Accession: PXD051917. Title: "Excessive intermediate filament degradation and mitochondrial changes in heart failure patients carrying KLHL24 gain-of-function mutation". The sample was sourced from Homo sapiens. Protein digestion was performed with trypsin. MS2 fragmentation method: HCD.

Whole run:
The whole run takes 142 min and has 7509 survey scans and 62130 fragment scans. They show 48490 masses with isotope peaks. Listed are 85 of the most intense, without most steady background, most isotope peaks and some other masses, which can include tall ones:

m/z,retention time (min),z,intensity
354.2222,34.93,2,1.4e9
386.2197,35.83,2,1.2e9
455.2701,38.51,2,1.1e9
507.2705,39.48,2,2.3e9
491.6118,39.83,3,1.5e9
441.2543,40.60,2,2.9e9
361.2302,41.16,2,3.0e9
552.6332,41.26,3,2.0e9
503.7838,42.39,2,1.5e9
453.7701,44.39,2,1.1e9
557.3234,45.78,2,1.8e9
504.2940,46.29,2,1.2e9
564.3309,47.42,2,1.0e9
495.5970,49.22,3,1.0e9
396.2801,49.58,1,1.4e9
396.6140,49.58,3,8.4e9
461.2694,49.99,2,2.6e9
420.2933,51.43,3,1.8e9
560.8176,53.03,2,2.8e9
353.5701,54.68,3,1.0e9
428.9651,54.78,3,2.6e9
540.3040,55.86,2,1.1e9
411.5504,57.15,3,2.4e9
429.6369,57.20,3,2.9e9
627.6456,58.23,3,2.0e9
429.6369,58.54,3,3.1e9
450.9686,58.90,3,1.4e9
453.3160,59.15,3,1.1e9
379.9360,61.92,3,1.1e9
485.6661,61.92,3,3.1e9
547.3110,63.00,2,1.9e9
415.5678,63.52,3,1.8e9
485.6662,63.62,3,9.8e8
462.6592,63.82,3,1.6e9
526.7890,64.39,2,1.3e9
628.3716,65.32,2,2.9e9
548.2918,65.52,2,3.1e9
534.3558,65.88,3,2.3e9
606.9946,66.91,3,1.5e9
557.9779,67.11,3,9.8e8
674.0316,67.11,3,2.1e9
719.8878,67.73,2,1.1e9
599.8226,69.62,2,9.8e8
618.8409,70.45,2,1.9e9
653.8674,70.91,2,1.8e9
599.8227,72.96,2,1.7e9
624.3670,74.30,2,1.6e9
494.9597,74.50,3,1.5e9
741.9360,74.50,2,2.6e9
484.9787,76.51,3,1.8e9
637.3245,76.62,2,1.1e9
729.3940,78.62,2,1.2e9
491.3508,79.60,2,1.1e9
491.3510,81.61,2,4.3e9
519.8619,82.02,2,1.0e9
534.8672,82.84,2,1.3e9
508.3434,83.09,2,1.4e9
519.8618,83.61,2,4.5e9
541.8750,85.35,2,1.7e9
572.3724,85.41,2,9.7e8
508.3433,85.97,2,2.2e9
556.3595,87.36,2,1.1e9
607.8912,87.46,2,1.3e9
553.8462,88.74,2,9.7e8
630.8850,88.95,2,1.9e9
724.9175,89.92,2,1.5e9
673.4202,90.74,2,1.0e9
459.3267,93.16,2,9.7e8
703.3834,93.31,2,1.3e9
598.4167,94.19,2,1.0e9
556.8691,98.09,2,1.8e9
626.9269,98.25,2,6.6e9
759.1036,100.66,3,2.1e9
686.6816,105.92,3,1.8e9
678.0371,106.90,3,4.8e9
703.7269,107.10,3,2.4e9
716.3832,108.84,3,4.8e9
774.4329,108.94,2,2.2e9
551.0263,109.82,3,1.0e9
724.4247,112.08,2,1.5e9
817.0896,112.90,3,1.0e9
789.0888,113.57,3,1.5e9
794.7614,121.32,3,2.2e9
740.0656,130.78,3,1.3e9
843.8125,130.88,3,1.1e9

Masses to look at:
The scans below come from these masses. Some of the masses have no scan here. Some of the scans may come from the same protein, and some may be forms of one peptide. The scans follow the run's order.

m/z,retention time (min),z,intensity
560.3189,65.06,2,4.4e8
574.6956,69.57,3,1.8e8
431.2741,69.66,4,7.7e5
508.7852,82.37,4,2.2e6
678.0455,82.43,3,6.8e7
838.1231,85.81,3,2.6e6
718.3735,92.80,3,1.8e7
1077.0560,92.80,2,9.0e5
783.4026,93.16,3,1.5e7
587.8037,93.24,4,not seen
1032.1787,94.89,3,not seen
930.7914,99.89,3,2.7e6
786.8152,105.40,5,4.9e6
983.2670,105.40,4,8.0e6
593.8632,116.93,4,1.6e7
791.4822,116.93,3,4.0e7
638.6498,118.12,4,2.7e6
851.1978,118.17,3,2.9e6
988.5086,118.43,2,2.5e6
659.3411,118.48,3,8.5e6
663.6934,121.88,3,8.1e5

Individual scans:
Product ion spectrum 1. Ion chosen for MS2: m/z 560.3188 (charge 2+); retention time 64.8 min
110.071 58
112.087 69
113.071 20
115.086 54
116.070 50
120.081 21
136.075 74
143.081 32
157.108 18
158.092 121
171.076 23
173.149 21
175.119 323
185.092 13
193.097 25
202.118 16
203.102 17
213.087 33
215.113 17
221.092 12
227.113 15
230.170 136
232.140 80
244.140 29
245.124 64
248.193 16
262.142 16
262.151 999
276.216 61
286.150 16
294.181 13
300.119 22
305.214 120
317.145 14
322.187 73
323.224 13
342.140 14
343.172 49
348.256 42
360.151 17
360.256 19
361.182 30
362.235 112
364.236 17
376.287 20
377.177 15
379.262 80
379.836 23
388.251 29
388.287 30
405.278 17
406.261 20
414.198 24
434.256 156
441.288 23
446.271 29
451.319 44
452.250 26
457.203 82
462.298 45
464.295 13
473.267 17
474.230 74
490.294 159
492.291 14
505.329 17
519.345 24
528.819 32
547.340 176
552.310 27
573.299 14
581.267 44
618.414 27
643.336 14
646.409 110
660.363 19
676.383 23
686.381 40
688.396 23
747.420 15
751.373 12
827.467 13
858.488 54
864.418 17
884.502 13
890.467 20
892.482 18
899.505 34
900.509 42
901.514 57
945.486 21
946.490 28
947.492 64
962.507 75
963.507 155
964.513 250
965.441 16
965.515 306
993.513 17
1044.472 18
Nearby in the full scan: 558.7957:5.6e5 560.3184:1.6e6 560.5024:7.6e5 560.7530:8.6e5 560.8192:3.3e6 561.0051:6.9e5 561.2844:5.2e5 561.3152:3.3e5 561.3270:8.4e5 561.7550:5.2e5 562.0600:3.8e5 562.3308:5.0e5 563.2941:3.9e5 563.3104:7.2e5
Putative peptide: (tmtpro)-ELVPDSR
How sure: 99%
Source protein: Myosin-binding protein C, cardiac-type (MYBPC3, Q14896)
Labelled peaks: y2 (262.151) | y1 (175.119) | b2 (547.340) | b1 (434.256) | y1-NH3 (158.092) | whole tag (305.214) | b3 (646.409) | y4-NH3 (457.203) | y4 (474.230) | imm R-NH3 (112.087) | y2-NH3 (245.124) | b5 (858.488) | y6 (686.381) | internal PD (213.087) | y2-H2O (244.140) | a3 (618.414) | a2 (519.345) | internal PDS (300.119) | a1 (406.261) | y1-H2O (157.108) | y3-NH3 (360.151) | y3 (377.177) | y5 (573.299) | internal PD-CO (185.092)

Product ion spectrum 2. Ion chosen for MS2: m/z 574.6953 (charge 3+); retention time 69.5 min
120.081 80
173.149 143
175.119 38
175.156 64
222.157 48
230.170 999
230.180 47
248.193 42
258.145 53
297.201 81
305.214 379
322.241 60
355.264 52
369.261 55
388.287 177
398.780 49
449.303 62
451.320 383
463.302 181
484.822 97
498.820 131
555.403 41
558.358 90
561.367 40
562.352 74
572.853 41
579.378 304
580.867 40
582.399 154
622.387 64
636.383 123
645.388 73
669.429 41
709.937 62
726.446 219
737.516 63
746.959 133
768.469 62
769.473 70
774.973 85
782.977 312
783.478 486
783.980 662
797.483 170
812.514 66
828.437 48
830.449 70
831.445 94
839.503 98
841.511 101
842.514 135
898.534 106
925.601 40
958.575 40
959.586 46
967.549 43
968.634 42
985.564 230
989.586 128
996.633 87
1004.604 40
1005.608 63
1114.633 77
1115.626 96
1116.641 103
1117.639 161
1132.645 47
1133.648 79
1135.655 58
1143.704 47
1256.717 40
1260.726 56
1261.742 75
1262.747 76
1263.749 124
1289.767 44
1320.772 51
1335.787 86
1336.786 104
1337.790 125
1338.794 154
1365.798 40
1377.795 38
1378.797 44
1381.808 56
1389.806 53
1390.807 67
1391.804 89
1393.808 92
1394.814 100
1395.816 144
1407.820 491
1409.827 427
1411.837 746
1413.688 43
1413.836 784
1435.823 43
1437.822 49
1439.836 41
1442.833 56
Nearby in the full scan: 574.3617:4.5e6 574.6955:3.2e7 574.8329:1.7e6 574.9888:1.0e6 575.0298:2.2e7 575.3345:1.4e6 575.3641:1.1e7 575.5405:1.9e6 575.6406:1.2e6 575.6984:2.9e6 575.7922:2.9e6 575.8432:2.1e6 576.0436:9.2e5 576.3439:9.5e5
Putative peptide: (tmtpro)-K(tmtpro)STAFQK(tmtpro)
How sure: 99%
Source protein: Myosin-binding protein C, cardiac-type (MYBPC3, Q14896)
Labelled peaks: y1 (451.320) | whole tag (305.214) | y2 (579.378) | y6 (985.564) | y3 (726.446) | b3++ (463.302) | y4 (797.483) | b4++ (498.820) | b6++ (636.383) | y5 (898.534) | b4 (996.633) | imm F (120.081) | y2-NH3 (562.352) | b1 (737.516) | b1++ (369.261) | b5 (1143.704) | y6-H2O (967.549) | a4 (968.634) | y2-H2O (561.367) | b3 (925.601)

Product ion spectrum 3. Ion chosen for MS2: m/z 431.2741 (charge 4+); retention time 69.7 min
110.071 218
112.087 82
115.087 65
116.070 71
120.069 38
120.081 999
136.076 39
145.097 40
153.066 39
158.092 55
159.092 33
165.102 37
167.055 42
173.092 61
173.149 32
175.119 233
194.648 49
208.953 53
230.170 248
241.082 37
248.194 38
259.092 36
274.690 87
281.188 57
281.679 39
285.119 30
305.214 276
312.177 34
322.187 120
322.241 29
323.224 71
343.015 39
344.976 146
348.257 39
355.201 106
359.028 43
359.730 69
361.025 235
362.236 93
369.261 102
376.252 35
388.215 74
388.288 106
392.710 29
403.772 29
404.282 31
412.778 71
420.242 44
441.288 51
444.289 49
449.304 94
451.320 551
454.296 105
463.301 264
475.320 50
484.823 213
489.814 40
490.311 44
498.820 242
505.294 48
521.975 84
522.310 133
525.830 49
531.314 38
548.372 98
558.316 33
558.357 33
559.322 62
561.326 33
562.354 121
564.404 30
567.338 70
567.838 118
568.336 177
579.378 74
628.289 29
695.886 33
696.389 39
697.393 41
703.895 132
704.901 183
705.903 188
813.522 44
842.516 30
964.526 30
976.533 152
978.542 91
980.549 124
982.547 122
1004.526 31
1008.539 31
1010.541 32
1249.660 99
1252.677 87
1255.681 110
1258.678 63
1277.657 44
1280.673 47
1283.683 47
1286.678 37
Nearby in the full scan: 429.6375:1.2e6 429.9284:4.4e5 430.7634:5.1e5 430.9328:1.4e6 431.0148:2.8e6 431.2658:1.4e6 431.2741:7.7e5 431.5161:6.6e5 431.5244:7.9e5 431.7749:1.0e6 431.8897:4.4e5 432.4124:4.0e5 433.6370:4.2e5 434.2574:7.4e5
Same neutral mass as scan 2, at another charge and at about the same time. Shared peaks include scan 2's b1++, b3++, b4++, y1 and y2.
Putative peptide: (tmtpro)-K(tmtpro)STAFQK(tmtpro)
How sure: 99%
Source protein: Myosin-binding protein C, cardiac-type (MYBPC3, Q14896)
Labelled peaks: imm F (120.081) | y1 (451.320) | whole tag (305.214) | b3++ (463.301) | b4++ (498.820) | y2-NH3 (562.354) | b3-H2O++ (454.296) | b1++ (369.261) | y2 (579.378) | b2++ (412.778) | b4-NH3++ (490.311) | b4-H2O++ (489.814) | y2-NH3++ (281.679) | b2-H2O++ (403.772)

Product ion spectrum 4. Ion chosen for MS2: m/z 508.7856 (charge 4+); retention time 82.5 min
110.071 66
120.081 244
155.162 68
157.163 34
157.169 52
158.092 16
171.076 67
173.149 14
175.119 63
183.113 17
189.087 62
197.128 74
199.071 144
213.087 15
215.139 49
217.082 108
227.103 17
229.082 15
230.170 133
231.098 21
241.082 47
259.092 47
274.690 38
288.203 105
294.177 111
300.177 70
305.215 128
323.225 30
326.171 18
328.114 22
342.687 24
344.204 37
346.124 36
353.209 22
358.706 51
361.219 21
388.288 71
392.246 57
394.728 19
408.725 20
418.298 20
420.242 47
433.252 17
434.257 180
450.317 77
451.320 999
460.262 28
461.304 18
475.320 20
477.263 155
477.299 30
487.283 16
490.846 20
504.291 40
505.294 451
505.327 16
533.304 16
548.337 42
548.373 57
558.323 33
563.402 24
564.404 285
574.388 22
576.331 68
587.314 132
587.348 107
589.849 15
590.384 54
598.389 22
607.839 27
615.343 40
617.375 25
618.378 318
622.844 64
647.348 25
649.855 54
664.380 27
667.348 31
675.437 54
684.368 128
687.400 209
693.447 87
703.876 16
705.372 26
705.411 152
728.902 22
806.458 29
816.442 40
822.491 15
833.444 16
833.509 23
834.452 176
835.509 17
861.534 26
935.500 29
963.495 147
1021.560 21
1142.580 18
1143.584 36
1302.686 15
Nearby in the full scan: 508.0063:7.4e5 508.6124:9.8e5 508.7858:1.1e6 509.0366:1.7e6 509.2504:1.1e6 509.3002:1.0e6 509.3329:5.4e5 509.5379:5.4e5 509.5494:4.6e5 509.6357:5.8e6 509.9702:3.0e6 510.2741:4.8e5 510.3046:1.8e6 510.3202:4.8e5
Putative peptide: (tmtpro)-DGVELTREETFK(tmtpro)
How sure: 99%
Source protein: Myosin-binding protein C, cardiac-type (MYBPC3, Q14896)
Labelled peaks: y1 (451.320) | imm F (120.081) | b2 (477.263) | whole tag (305.215) | b3 (576.331) | a1 (392.246) | b1 (420.242) | a3 (548.337) | b3-H2O (558.323) | b9++ (667.348) | y7++ (607.839) | y8++ (664.380) | b4 (705.372) | y9++ (728.902) | y2 (598.389)
Likely co-fragmented peptide: (tmtpro)-EALSEEIK(tmtpro) [z=3] - b2 (505.294) | y2 (564.404) | b3 (618.378) | y3 (693.447) | b4 (705.411) | y4 (822.491) | b5 (834.452) | b6 (963.495)

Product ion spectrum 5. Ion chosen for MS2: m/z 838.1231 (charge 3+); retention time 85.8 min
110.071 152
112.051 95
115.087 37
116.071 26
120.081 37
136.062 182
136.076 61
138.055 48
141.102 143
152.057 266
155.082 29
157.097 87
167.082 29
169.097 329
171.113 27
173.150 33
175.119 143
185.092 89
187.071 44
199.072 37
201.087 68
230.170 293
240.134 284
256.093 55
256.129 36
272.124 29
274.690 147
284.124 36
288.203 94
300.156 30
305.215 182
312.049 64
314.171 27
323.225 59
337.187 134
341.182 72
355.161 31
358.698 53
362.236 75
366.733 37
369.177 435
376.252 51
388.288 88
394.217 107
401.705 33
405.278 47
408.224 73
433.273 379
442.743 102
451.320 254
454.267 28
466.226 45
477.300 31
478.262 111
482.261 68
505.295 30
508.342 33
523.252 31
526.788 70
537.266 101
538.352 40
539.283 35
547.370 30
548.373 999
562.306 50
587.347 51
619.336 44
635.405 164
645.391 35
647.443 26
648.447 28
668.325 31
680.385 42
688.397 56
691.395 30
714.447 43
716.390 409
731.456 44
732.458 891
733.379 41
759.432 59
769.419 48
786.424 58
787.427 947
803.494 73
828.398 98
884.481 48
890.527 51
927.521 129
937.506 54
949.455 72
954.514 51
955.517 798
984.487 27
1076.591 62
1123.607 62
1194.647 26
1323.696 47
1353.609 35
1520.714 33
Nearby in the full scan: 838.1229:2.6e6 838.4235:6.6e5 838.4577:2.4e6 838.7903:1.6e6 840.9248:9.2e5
Putative peptide: (tmtpro)-GAPGEAPAPAAELGESAPSPK(tmtpro)
How sure: 99%
Source protein: Myosin-binding protein C, cardiac-type (MYBPC3, Q14896)
Labelled peaks: y2 (548.373) | b6 (787.427) | y4 (732.458) | b8 (955.517) | internal EAPA (369.177) | b5 (716.390) | b2 (433.273) | internal AP (169.097) | internal APA (240.134) | y1 (451.320) | whole tag (305.215) | y3 (635.405) | y2++ (274.690) | internal AP-CO (141.102) | internal APAP (337.187) | a8 (927.521) | internal PAPAAE (537.266) | internal PS (185.092) | internal PS-CO (157.097) | b1 (362.236) | internal PAPAA (408.224) | y5 (803.494) | internal PAAEL (482.261) | internal EA (201.087) | b10 (1123.607) | y8 (1076.591) | a6 (759.432) | a5 (688.397) | b8-H2O (937.506) | y6 (890.527) | b4 (587.347) | y17-H2O++ (954.514) | b6-H2O (769.419) | b7 (884.481) | b12 (1323.696) | a2 (405.278) | internal GE (187.071) | y4-H2O (714.447) | y4++ (366.733) | internal PGE (284.124) | internal SAP (256.129) | internal PAAELG (539.283) | internal APGE (355.161) | internal PGEAPA (523.252) | internal ELG (300.156) | internal PS-H2O (167.082) | internal PG (155.082) | internal AAE (272.124) | internal AEL (314.171) | internal LG (171.113) | b11 (1194.647)

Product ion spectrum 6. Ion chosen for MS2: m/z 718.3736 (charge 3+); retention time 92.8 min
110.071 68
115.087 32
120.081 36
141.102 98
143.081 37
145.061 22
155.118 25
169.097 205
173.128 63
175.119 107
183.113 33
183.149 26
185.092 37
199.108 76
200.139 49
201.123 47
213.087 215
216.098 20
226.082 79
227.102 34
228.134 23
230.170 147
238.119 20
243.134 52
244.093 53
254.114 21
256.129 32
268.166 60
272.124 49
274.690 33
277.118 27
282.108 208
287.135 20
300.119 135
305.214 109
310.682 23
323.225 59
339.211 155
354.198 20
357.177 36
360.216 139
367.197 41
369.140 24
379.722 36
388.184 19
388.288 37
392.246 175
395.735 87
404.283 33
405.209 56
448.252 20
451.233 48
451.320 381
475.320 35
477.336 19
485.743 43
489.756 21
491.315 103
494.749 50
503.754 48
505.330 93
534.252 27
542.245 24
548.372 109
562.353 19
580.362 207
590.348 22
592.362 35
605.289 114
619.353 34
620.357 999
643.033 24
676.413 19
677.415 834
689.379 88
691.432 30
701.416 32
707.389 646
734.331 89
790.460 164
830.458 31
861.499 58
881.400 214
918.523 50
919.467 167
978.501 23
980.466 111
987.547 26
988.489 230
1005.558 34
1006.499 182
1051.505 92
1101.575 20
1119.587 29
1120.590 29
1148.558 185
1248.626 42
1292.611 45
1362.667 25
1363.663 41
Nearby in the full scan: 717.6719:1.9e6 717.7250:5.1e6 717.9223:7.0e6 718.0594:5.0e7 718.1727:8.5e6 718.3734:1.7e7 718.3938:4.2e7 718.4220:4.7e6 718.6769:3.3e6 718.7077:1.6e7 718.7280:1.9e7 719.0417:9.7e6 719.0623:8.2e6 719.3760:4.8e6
Putative peptide: (tmtpro)-SVEVAAGSPAVFEAETER
How sure: 99%
Source protein: Myosin-binding protein C, cardiac-type (MYBPC3, Q14896)
Labelled peaks: b3 (620.357) | y7 (881.400) | y10 (1148.558) | b1 (392.246) | b5 (790.460) | y5 (605.289) | y8 (980.466) | whole tag (305.214) | y1 (175.119) | b2 (491.315) | y9 (1051.505) | y6 (734.331) | internal PAV (268.166) | b6 (861.499) | y3 (405.209) | b7 (918.523) | y12 (1292.611) | imm F (120.081) | a3 (592.362) | b8 (1005.558) | b4-H2O (701.416) | internal SPA (256.129) | y4 (534.252) | b8-H2O (987.547) | internal SPA-H2O (238.119) | internal AGS (216.098) | y2-NH3 (287.135) | y3-NH3 (388.184)

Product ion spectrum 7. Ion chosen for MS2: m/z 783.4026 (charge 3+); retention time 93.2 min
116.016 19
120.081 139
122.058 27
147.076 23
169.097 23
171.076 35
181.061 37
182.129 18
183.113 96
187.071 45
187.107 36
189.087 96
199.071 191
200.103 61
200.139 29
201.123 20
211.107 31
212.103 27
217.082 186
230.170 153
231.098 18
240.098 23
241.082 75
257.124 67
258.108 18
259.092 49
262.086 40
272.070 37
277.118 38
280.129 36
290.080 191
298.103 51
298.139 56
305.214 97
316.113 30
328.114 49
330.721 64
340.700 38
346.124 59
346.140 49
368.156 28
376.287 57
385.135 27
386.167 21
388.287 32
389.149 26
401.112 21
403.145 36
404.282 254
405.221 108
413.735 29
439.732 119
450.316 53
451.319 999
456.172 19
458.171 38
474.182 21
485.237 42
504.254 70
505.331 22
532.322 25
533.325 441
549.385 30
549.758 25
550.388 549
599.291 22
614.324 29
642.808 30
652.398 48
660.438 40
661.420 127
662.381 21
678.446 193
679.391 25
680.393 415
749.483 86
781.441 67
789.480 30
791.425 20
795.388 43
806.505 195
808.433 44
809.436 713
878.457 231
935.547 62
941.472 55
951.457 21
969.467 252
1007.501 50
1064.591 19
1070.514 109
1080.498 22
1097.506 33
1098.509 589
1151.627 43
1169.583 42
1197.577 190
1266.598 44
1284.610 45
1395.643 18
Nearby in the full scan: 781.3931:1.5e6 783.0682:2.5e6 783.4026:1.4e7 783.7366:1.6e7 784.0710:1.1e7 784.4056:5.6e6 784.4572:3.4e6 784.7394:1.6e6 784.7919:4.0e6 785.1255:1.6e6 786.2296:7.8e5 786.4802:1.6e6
Putative peptide: (tmtpro)-VEFEC(cam)EVSEEGAQVK(tmtpro)
How sure: 99%
Source protein: Myosin-binding protein C, cardiac-type (MYBPC3, Q14896)
Labelled peaks: y1 (451.319) | b4 (809.436) | b6 (1098.509) | y2 (550.388) | b2 (533.325) | b3 (680.393) | b1 (404.282) | b5 (969.467) | y5 (806.505) | y3 (678.446) | internal SE-H2O (199.071) | internal EC(cam) (290.080) | b7 (1197.577) | internal SE (217.082) | imm F (120.081) | y3-NH3 (661.420) | a6 (1070.514) | whole tag (305.214) | internal SE-CO (189.087) | y4 (749.483) | internal EE-H2O (241.082) | a4 (781.441) | internal GAQ (257.124) | y6 (935.547) | internal AQ (200.103) | internal SEE (346.124) | a1 (376.287) | a5 (941.472) | internal EEG-H2O (298.103) | internal SEE-H2O (328.114) | internal EE (259.092) | a3 (652.398) | internal EG (187.071) | b8 (1284.610) | b8-H2O (1266.598) | y8 (1151.627) | a7 (1169.583) | internal EC(cam)-CO (262.086) | y3-H2O (660.438) | internal EF (277.118) | internal EC(cam)-H2O (272.070) | internal SEEG (403.145) | internal VS (187.107) | y5-NH3 (789.480) | internal EEG (316.113) | internal C(cam)EV (389.149) | internal EGA-H2O (240.098) | internal VS-H2O (169.097) | b6-H2O (1080.498) | a2 (505.331) | b3-H2O (662.381) | b5-H2O (951.457) | internal EGAQ (386.167) | b4-H2O (791.425) | y7 (1064.591) | b9-H2O (1395.643) | internal EGA (258.108) | internal EE-CO (231.098)

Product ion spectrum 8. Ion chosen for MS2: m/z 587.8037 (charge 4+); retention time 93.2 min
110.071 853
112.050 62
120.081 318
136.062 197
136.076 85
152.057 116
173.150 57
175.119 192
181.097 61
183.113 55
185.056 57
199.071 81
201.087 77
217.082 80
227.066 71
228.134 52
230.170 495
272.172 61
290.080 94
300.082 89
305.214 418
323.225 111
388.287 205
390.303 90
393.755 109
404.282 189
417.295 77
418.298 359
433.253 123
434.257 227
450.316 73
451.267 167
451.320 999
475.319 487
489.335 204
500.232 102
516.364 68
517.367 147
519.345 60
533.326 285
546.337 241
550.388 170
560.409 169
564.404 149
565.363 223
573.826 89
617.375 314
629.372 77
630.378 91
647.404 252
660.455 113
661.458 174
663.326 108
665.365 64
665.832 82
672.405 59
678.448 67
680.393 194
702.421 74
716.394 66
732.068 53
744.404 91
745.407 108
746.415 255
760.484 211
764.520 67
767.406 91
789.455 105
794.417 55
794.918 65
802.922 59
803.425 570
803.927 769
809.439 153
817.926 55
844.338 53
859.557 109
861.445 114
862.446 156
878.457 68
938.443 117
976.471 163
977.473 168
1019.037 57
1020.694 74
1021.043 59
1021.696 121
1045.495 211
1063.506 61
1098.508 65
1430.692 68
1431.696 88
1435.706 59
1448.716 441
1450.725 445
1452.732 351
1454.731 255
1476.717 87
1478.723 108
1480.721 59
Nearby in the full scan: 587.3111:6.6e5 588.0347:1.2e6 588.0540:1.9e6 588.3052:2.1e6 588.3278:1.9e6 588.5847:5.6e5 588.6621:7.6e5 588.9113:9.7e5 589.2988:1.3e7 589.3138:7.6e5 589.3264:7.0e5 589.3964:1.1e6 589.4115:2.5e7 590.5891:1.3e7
The same neutral mass as scan 7, in a different charge state and at about the same time. Recurring here: scan 7's b1, b2, b3, b4, b6, y1, y2 and y3.
Putative peptide: (tmtpro)-VEFEC(cam)EVSEEGAQVK(tmtpro)
How sure: 90%
Source protein: Myosin-binding protein C, cardiac-type (MYBPC3, Q14896)
Labelled peaks: y1 (451.320) | whole tag (305.214) | imm F (120.081) | b2 (533.326) | b3 (680.393) | b1 (404.282) | y2 (550.388) | b4 (809.439) | y3 (678.448) | b6 (1098.508)

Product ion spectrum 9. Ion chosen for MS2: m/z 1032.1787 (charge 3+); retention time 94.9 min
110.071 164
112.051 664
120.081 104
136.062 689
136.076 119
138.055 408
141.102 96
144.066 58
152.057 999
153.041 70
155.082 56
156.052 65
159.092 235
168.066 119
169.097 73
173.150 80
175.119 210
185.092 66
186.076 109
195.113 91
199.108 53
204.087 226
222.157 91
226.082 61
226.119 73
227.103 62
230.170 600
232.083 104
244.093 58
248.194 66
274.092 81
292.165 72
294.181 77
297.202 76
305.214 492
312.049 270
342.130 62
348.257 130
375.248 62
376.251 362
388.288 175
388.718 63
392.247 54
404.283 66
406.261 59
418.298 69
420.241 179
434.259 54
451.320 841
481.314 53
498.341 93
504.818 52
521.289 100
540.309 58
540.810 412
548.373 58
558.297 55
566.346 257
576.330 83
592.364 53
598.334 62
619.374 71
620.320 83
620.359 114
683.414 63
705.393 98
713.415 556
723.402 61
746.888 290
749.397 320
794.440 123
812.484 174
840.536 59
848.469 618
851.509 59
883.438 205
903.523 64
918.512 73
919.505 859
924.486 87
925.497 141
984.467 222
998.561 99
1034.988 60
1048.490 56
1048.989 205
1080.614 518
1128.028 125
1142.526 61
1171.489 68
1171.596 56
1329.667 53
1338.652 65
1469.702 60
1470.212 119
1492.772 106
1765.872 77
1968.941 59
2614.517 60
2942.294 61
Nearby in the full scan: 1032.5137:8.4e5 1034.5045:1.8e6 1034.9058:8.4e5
Putative peptide: (tmtpro)-APARPAPDAPEDTGDSDEWVFDK(tmtpro)
How sure: 99%
Source protein: Myosin-binding protein C, cardiac-type (MYBPC3, Q14896)
Labelled peaks: y1 (451.320) | y3 (713.415) | b8 (1080.614) | whole tag (305.214) | b8++ (540.810) | b1 (376.251) | b12++ (746.888) | y2 (566.346) | imm W (159.092) | b17++ (984.467) | b18++ (1048.989) | b15++ (883.438) | y4 (812.484) | a1 (348.257) | b12 (1492.772) | imm F (120.081) | y5 (998.561) | b9++ (576.330) | b15 (1765.872) | b4-NH3 (683.414) | internal PED (342.130) | b6-NH3 (851.509) | y8 (1329.667)

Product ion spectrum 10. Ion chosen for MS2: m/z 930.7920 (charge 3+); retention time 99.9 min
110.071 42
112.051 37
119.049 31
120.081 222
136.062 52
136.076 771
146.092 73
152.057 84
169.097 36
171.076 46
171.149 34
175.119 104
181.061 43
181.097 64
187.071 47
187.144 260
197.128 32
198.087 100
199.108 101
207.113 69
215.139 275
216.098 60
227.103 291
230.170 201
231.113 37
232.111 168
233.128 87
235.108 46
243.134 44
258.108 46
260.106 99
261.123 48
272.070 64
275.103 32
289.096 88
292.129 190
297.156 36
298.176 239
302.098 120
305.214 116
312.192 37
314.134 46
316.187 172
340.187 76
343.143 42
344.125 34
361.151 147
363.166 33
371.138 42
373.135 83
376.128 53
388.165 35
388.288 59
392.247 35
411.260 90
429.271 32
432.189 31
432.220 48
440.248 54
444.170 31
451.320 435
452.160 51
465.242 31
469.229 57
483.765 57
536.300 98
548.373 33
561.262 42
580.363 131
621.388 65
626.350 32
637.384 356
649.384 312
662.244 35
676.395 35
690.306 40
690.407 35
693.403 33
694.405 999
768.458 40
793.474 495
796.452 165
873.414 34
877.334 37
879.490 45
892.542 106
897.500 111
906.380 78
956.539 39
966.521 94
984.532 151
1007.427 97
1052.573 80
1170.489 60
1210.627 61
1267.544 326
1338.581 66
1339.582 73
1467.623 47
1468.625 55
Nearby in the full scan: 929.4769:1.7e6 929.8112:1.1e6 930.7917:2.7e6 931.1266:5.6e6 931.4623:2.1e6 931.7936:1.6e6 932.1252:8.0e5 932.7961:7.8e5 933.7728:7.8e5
Putative peptide: TLTISQC(cam)SLADDAAYQC(cam)VVGGEK(tmtpro)
How sure: 90%
Source protein: Myosin-binding protein C, cardiac-type (MYBPC3, Q14896)
Labelled peaks: y4 (694.405) | imm Y (136.076) | y5 (793.474) | y1 (451.320) | y3 (637.384) | b2 (215.139) | a2 (187.144) | b3-H2O (298.176) | internal YQ (292.129) | b3 (316.187) | internal C(cam)V-CO (232.111) | internal C(cam)SL (361.151) | y2 (580.363) | internal ADD (302.098) | whole tag (305.214) | y6 (892.542) | internal SQ-H2O (198.087) | internal C(cam)V (260.106) | b4-H2O (411.260) | internal QC(cam) (289.096) | internal ADDA (373.135) | y7 (1052.573) | internal AY-CO (207.113) | internal SQ (216.098) | internal SQC(cam) (376.128) | internal YQC(cam) (452.160) | internal AD (187.071) | internal DAA (258.108) | internal AY (235.108) | internal C(cam)SL-H2O (343.143) | internal QC(cam)V (388.165) | y4-H2O (676.395) | b8-H2O (873.414) | internal AYQ (363.166) | b4 (429.271) | b6-H2O (626.350) | b2-H2O (197.128) | internal C(cam)SLA (432.189)

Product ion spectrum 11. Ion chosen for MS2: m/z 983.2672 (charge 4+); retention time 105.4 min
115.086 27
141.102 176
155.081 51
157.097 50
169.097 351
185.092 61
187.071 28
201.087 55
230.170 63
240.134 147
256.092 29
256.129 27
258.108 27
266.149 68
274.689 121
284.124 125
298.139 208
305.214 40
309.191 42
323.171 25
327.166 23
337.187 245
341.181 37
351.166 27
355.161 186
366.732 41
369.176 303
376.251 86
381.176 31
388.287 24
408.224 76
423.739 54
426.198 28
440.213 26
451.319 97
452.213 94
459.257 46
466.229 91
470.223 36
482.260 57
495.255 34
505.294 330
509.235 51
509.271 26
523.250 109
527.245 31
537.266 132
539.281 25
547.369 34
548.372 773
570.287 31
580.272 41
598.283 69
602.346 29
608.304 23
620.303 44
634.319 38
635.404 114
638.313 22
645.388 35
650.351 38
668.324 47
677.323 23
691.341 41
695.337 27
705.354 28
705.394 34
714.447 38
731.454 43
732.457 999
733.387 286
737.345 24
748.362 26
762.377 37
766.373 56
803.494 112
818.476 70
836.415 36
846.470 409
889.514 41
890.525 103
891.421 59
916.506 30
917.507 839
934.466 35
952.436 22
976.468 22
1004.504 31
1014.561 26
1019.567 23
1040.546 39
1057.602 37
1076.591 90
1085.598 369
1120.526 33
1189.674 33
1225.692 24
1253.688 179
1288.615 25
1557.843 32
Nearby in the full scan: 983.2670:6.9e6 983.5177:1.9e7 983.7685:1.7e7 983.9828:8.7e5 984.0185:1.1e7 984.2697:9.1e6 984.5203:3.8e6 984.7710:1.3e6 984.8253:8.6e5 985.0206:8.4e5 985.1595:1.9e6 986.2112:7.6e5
Against scan 5, the neutral mass is about 1417.69 Da heavier. Shared peaks include that scan's y2, y2++, y3, y4, y4++, y5, y6 and y8.
Putative peptide: (tmtpro)-AEPMLAPAPAPAEATGAPGEAPAPAAELGESAPSPK(tmtpro)
How sure: 99%
Source protein: Myosin-binding protein C, cardiac-type (MYBPC3, Q14896)
Labelled peaks: y4 (732.457) | b6 (917.507) | y2 (548.372) | b5 (846.470) | b8 (1085.598) | internal AP (169.097) | b2 (505.294) | internal APAE (369.176) | b4 (733.387) | internal APAP (337.187) | internal PAE (298.139) | internal APGE (355.161) | b10 (1253.688) | internal AP-CO (141.102) | internal APA (240.134) | internal PAPAEA (537.266) | internal PGE (284.124) | y2++ (274.689) | y3 (635.404) | y5 (803.494) | internal PGEAPA (523.250) | y6 (890.525) | y1 (451.319) | internal PGEAP (452.213) | internal PAPAE (466.229) | y8 (1076.591) | b1 (376.251) | internal PAPAA (408.224) | a5 (818.476) | internal PAP (266.149) | internal PS (185.092) | internal PAAEL (482.260) | internal AE (201.087) | internal PG (155.081) | internal PS-CO (157.097) | y4++ (366.732) | a6 (889.514) | whole tag (305.214) | y19++ (1040.546) | y4-H2O (714.447) | a8 (1057.602) | internal PAEAT (470.223) | a4 (705.394) | y9 (1189.674) | y13 (1557.843) | internal PAEATG (527.245) | b3 (602.346) | internal GE (187.071) | internal SAP (256.129) | internal GEA (258.108) | b7 (1014.561) | internal PAAELG (539.281) | a10 (1225.692) | y7 (1019.567) | internal TGAP (327.166)

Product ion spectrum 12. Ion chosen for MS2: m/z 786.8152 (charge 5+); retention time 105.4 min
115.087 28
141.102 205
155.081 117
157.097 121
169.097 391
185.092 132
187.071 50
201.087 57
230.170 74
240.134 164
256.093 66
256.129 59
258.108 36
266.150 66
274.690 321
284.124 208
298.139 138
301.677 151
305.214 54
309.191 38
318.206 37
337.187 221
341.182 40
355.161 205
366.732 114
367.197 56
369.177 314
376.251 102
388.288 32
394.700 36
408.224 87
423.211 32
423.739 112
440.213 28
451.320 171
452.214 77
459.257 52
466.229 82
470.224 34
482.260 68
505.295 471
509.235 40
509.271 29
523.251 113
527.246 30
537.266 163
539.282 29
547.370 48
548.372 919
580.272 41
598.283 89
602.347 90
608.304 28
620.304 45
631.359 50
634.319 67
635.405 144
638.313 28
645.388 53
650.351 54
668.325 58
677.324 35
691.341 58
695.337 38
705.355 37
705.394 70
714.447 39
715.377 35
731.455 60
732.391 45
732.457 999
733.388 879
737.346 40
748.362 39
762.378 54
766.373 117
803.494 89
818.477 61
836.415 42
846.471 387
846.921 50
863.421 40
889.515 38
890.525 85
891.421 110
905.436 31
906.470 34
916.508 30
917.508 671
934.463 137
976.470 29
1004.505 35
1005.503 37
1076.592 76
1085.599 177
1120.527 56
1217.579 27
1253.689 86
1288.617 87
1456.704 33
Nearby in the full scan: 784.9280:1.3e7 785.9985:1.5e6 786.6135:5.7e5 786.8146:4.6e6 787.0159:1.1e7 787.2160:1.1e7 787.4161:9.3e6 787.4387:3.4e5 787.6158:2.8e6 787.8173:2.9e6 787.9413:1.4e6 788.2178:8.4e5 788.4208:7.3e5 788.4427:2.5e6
The same neutral mass as scan 11, in a different charge state and at about the same time. Recurring here: scan 11's y2, y2++, y3, y4, y4++, y5, y6 and y8.
Putative peptide: (tmtpro)-AEPMLAPAPAPAEATGAPGEAPAPAAELGESAPSPK(tmtpro)
How sure: 90%
Source protein: Myosin-binding protein C, cardiac-type (MYBPC3, Q14896)
Labelled peaks: y4 (732.457) | y2 (548.372) | b4 (733.388) | b6 (917.508) | b2 (505.295) | internal AP (169.097) | b5 (846.471) | y2++ (274.690) | internal APAE (369.177) | internal APAP (337.187) | internal PGE (284.124) | internal AP-CO (141.102) | internal APGE (355.161) | b8 (1085.599) | y1 (451.320) | internal APA (240.134) | internal PAPAEA (537.266) | y3 (635.405) | internal PAE (298.139) | internal PS (185.092) | internal PS-CO (157.097) | internal PG (155.081) | y4++ (366.732) | internal PGEAPA (523.251) | b1 (376.251) | b3 (602.347) | y5 (803.494) | internal PAPAA (408.224) | b10 (1253.689) | y6 (890.525) | internal PAPAE (466.229) | internal PGEAP (452.214) | y8 (1076.592) | a4 (705.394) | internal PAAEL (482.260) | internal PAP (266.150) | a5 (818.477) | internal SAP (256.129) | internal AE (201.087) | whole tag (305.214) | internal GE (187.071) | y4-H2O (714.447) | a6 (889.515) | y3++ (318.206) | internal GEA (258.108) | b4-H2O (715.377) | internal PAEAT (470.224) | internal PAEATG (527.246) | internal PAAELG (539.282)

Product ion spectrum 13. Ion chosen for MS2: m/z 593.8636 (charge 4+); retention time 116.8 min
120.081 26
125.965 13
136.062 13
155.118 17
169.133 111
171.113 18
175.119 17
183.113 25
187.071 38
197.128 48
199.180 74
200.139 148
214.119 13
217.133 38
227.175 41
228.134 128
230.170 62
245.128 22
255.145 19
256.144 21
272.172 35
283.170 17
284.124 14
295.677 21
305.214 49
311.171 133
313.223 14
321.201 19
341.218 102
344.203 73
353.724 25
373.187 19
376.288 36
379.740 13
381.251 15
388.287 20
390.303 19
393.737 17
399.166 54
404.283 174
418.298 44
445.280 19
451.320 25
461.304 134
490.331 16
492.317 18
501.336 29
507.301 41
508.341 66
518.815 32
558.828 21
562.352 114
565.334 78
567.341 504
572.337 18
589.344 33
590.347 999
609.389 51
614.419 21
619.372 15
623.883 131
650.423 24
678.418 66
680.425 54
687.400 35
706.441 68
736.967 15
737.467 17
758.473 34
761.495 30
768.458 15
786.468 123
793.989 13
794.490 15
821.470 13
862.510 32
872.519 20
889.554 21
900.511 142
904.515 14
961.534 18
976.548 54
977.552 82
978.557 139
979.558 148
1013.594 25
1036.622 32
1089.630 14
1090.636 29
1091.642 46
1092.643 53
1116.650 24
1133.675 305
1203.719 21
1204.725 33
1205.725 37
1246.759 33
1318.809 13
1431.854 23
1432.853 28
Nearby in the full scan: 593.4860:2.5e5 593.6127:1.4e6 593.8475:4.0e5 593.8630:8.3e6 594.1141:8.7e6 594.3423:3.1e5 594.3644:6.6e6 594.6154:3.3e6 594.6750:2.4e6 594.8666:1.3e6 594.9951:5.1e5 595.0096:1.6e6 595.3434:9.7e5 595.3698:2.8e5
Putative peptide: (tmtpro)-VGEPVNLLIPFQGK(tmtpro)PR
How sure: 99%
Source protein: Myosin-binding protein C, cardiac-type (MYBPC3, Q14896)
Labelled peaks: b3 (590.347) | y7++ (567.341) | y7 (1133.675) | b1 (404.283) | internal NL-CO (200.139) | b6 (900.511) | b2 (461.304) | internal PVN (311.171) | y8++ (623.883) | internal NL (228.134) | b5 (786.468) | a3 (562.352) | internal PV-CO (169.133) | internal NLL (341.218) | internal LL-CO (199.180) | y9++ (680.425) | whole tag (305.214) | internal PV (197.128) | internal LL (227.175) | internal PF-CO (217.133) | internal GE (187.071) | a1 (376.288) | b4 (687.400) | y2 (272.172) | a5 (758.473) | y8 (1246.759) | internal PFQGK(tmtpro) (862.510) | y6 (1036.622) | y6++ (518.815) | y4 (761.495) | imm F (120.081) | b7 (1013.594) | y7-NH3 (1116.650) | internal PVNLLI (650.423) | internal PF (245.128) | y5 (889.554) | y7-NH3++ (558.828) | y5-NH3 (872.519) | y2-NH3 (255.145) | internal PFQ (373.187) | y5++ (445.280) | b3-H2O (572.337) | y1 (175.119) | y10++ M+1 (737.467) | internal GK(tmtpro) (490.331) | y4++ (381.251) | b5-H2O (768.458) | y11++ M+1 (794.490) | y10++ (736.967) | internal GEP (284.124) | internal VN (214.119) | y11++ (793.989) | b10-H2O (1318.809)

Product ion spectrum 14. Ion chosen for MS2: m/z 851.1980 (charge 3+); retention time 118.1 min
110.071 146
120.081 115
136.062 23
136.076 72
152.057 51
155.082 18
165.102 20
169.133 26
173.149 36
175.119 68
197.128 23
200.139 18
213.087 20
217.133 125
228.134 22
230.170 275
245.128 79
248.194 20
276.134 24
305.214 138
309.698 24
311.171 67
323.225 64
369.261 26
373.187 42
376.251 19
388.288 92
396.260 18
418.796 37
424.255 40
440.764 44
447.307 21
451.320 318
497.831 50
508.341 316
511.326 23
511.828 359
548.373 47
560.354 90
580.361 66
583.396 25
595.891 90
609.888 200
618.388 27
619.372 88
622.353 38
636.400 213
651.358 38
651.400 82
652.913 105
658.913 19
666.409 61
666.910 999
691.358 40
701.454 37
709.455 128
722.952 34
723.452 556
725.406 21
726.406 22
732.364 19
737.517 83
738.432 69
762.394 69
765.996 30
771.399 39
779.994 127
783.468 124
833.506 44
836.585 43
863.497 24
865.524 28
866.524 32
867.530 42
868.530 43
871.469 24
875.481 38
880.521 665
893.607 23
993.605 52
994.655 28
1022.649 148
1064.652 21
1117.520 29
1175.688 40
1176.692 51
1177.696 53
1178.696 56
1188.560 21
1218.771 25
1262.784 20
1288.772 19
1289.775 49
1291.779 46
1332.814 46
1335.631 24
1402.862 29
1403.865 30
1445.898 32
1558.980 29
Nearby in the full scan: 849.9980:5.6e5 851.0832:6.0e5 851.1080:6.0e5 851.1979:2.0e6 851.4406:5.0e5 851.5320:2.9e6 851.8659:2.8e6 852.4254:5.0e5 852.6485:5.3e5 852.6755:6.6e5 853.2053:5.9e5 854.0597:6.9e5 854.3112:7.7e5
Putative peptide: (tmtpro)-K(tmtpro)VGEPVNLLIPFQGK(tmtpro)
How sure: 99%
Source protein: Myosin-binding protein C, cardiac-type (MYBPC3, Q14896)
Labelled peaks: b7++ (666.910) | y5 (880.521) | b8++ (723.452) | b4++ (511.828) | y1 (451.320) | y2 (508.341) | y3 (636.400) | b6++ (609.888) | b4 (1022.649) | whole tag (305.214) | b9++ (779.994) | internal PF-CO (217.133) | y4 (783.468) | imm F (120.081) | b5++ (560.354) | y3-NH3 (619.372) | b1 (737.517) | internal PF (245.128) | internal PVN (311.171) | y6 (993.605) | b7 (1332.814) | y5++ (440.764) | b2 (836.585) | internal PFQ (373.187) | internal PVNL (424.255) | b2++ (418.796) | b8 (1445.898) | b9 (1558.980) | a4 (994.655) | y3-H2O (618.388) | internal PV-CO (169.133) | b1++ (369.261) | b6 (1218.771) | y5-NH3 (863.497) | internal FQ (276.134) | internal PV (197.128) | b3 (893.607) | internal NL (228.134) | b3++ (447.307) | internal NL-CO (200.139)

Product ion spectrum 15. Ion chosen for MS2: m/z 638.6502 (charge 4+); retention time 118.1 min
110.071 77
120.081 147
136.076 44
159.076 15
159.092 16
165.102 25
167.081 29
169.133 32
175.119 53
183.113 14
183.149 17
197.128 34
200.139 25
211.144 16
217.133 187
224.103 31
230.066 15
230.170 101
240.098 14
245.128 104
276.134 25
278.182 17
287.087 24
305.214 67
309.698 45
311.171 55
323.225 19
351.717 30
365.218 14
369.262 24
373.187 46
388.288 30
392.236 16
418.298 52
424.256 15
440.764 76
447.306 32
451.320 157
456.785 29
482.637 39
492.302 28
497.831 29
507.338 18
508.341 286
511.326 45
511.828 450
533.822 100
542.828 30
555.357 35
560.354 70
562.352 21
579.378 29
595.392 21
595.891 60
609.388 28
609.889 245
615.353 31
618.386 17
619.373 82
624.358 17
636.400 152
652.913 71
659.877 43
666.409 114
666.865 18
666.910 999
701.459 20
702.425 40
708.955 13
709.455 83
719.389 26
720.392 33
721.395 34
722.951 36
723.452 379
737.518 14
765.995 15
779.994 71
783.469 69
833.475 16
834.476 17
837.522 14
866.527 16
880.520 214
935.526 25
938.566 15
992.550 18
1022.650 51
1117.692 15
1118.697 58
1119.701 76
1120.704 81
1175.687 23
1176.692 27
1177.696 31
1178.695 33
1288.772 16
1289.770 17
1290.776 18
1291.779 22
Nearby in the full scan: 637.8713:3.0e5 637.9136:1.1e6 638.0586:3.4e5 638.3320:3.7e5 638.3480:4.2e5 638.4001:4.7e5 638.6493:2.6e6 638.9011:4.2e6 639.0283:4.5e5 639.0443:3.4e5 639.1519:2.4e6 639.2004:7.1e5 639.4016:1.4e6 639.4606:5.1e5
The same neutral mass as scan 14, in a different charge state and at about the same time. Shared peaks include scan 14's b8++, b9++, y1, y2, y3, y4, y5 and y5++.
Putative peptide: (tmtpro)-K(tmtpro)VGEPVNLLIPFQGK(tmtpro)
How sure: 99%
Source protein: Myosin-binding protein C, cardiac-type (MYBPC3, Q14896)
Labelled peaks: b7++ (666.910) | b4++ (511.828) | b8++ (723.452) | y2 (508.341) | b6++ (609.889) | y5 (880.520) | internal PF-CO (217.133) | y1 (451.320) | y3 (636.400) | imm F (120.081) | internal PF (245.128) | y3-NH3 (619.373) | b5 M+1 (1120.704) | b5 (1119.701) | y5++ (440.764) | b9++ (779.994) | b5++ (560.354) | y4 (783.469) | whole tag (305.214) | internal PVN (311.171) | b4 (1022.650) | internal PFQ (373.187) | internal PV (197.128) | b3++ (447.306) | internal PV-CO (169.133) | internal FQ (276.134) | b1++ (369.262) | y3-H2O (618.386) | internal IP-CO (183.149) | internal IP (211.144) | y4++ (392.236) | internal PVNL (424.256) | b1 (737.518)

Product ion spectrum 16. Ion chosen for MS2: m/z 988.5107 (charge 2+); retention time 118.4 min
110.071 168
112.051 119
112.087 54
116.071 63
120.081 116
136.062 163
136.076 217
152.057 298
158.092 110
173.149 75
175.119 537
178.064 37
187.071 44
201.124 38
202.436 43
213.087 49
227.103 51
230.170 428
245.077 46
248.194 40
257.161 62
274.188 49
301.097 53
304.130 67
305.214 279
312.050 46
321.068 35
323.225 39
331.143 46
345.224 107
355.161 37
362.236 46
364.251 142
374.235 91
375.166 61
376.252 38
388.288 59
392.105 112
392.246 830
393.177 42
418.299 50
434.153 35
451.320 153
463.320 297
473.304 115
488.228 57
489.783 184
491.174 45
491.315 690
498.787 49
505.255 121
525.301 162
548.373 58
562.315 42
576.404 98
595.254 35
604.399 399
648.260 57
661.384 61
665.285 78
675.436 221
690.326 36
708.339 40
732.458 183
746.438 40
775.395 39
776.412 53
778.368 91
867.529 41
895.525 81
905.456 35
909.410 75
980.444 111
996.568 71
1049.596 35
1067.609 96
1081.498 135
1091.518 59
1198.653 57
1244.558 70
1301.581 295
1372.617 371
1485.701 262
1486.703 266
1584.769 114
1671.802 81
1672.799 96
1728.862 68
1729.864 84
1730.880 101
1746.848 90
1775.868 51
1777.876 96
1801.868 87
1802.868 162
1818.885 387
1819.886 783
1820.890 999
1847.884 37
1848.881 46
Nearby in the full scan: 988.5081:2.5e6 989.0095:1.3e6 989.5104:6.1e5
Putative peptide: (tmtpro)-SVIAGYTAMLC(cam)C(cam)AVR
How sure: 99%
Source protein: Myosin-binding protein C, cardiac-type (MYBPC3, Q14896)
Labelled peaks: b1 (392.246) | b2 (491.315) | y1 (175.119) | b3 (604.399) | y12 (1372.617) | a2 (463.320) | y11 (1301.581) | whole tag (305.214) | y13 M+1 (1486.703) | y13 (1485.701) | b4 (675.436) | imm Y (136.076) | b5 (732.458) | a1 (364.251) | y9 (1081.498) | y4 (505.255) | b2-H2O (473.304) | y14 (1584.769) | internal C(cam)C(cam)A (392.105) | y8 (980.444) | y1-NH3 (158.092) | y3 (345.224) | a3 (576.404) | b8 (1067.609) | y6 (778.368) | b6 (895.525) | y5 (665.285) | y7 (909.410) | b7 (996.568) | y10 (1244.558) | internal TAM (304.130) | y2-NH3 (257.161) | y4-NH3 (488.228) | y5-NH3 (648.260) | b9 (1198.653) | imm R-NH3 (112.087) | y2 (274.188) | internal C(cam)AV (331.143) | internal C(cam)C(cam)AV (491.174) | internal AGYT (393.177) | a6 (867.529) | internal LC(cam)C(cam) (434.153) | internal C(cam)C(cam) (321.068) | b8-H2O (1049.596)

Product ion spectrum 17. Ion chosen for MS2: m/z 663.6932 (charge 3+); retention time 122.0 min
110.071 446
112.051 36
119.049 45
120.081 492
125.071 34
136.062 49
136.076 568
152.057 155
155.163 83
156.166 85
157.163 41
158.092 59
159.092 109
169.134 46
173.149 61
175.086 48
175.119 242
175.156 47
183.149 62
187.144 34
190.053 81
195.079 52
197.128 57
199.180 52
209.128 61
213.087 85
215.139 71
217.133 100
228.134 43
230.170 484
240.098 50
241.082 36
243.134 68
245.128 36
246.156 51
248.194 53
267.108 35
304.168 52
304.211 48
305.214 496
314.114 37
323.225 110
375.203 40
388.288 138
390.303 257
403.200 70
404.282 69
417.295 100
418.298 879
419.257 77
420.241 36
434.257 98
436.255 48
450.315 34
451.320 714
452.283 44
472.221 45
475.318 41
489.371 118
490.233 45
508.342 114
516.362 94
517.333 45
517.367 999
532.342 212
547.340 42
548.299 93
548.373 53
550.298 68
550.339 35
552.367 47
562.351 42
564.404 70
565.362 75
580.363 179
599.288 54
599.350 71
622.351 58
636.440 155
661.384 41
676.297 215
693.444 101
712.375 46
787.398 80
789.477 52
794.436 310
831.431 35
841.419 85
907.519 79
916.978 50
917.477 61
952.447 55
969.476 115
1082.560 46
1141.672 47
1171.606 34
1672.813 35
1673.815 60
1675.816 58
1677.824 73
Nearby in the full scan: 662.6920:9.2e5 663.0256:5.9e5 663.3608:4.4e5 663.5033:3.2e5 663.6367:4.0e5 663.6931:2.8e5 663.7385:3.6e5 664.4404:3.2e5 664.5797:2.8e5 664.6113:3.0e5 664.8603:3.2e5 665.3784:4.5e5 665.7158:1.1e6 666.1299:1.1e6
Putative peptide: (tmtpro)-LNFDLIQELSHEAR
How sure: 99%
Source protein: Myosin-binding protein C, cardiac-type (MYBPC3, Q14896)
Labelled peaks: b1 (418.298) | whole tag (305.214) | imm F (120.081) | imm H (110.071) | b4 (794.436) | a1 (390.303) | y1 (175.119) | b2 (532.342) | y8 (969.476) | y7 (841.419) | b5 (907.519) | y1-NH3 (158.092) | y8-NH3 (952.447) | y5 (599.288) | y2 (246.156) | y9 (1082.560) | y6 (712.375) | internal NFDL (490.233)

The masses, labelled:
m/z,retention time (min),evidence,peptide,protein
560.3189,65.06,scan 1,(tmtpro)-ELVPDSR,MYBPC3
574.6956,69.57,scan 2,(tmtpro)-K(tmtpro)STAFQK(tmtpro),MYBPC3
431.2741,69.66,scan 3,(tmtpro)-K(tmtpro)STAFQK(tmtpro),MYBPC3
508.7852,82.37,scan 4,(tmtpro)-DGVELTREETFK(tmtpro),MYBPC3
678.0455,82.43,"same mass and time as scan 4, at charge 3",(tmtpro)-DGVELTREETFK(tmtpro),MYBPC3
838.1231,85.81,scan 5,(tmtpro)-GAPGEAPAPAAELGESAPSPK(tmtpro),MYBPC3
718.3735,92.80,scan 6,(tmtpro)-SVEVAAGSPAVFEAETER,MYBPC3
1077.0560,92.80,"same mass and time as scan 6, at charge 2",(tmtpro)-SVEVAAGSPAVFEAETER,MYBPC3
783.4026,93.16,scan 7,(tmtpro)-VEFEC(cam)EVSEEGAQVK(tmtpro),MYBPC3
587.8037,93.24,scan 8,(tmtpro)-VEFEC(cam)EVSEEGAQVK(tmtpro),MYBPC3
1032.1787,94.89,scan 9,(tmtpro)-APARPAPDAPEDTGDSDEWVFDK(tmtpro),MYBPC3
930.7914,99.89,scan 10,TLTISQC(cam)SLADDAAYQC(cam)VVGGEK(tmtpro),MYBPC3
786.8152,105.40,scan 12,(tmtpro)-AEPMLAPAPAPAEATGAPGEAPAPAAELGESAPSPK(tmtpro),MYBPC3
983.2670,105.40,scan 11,(tmtpro)-AEPMLAPAPAPAEATGAPGEAPAPAAELGESAPSPK(tmtpro),MYBPC3
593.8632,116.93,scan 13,(tmtpro)-VGEPVNLLIPFQGK(tmtpro)PR,MYBPC3
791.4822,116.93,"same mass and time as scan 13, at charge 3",(tmtpro)-VGEPVNLLIPFQGK(tmtpro)PR,MYBPC3
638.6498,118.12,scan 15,(tmtpro)-K(tmtpro)VGEPVNLLIPFQGK(tmtpro),MYBPC3
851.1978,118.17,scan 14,(tmtpro)-K(tmtpro)VGEPVNLLIPFQGK(tmtpro),MYBPC3
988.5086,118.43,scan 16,(tmtpro)-SVIAGYTAMLC(cam)C(cam)AVR,MYBPC3
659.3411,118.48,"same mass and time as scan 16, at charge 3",(tmtpro)-SVIAGYTAMLC(cam)C(cam)AVR,MYBPC3
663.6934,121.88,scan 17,(tmtpro)-LNFDLIQELSHEAR,MYBPC3

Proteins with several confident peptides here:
- Scans 1, 2, 3, 4, 5, 6, 7, 8, 9, 10, 11, 12, 13, 14, 15, 16 and 17: 13 peptides of Myosin-binding protein C, cardiac-type (MYBPC3, Q14896). These scans cover residues 18-35, 100-135, 361-367, 420-442, 471-485, 489-500, 583-589, 693-715, 821-834, 986-1002 and 1191-1205 of its 1274 residues.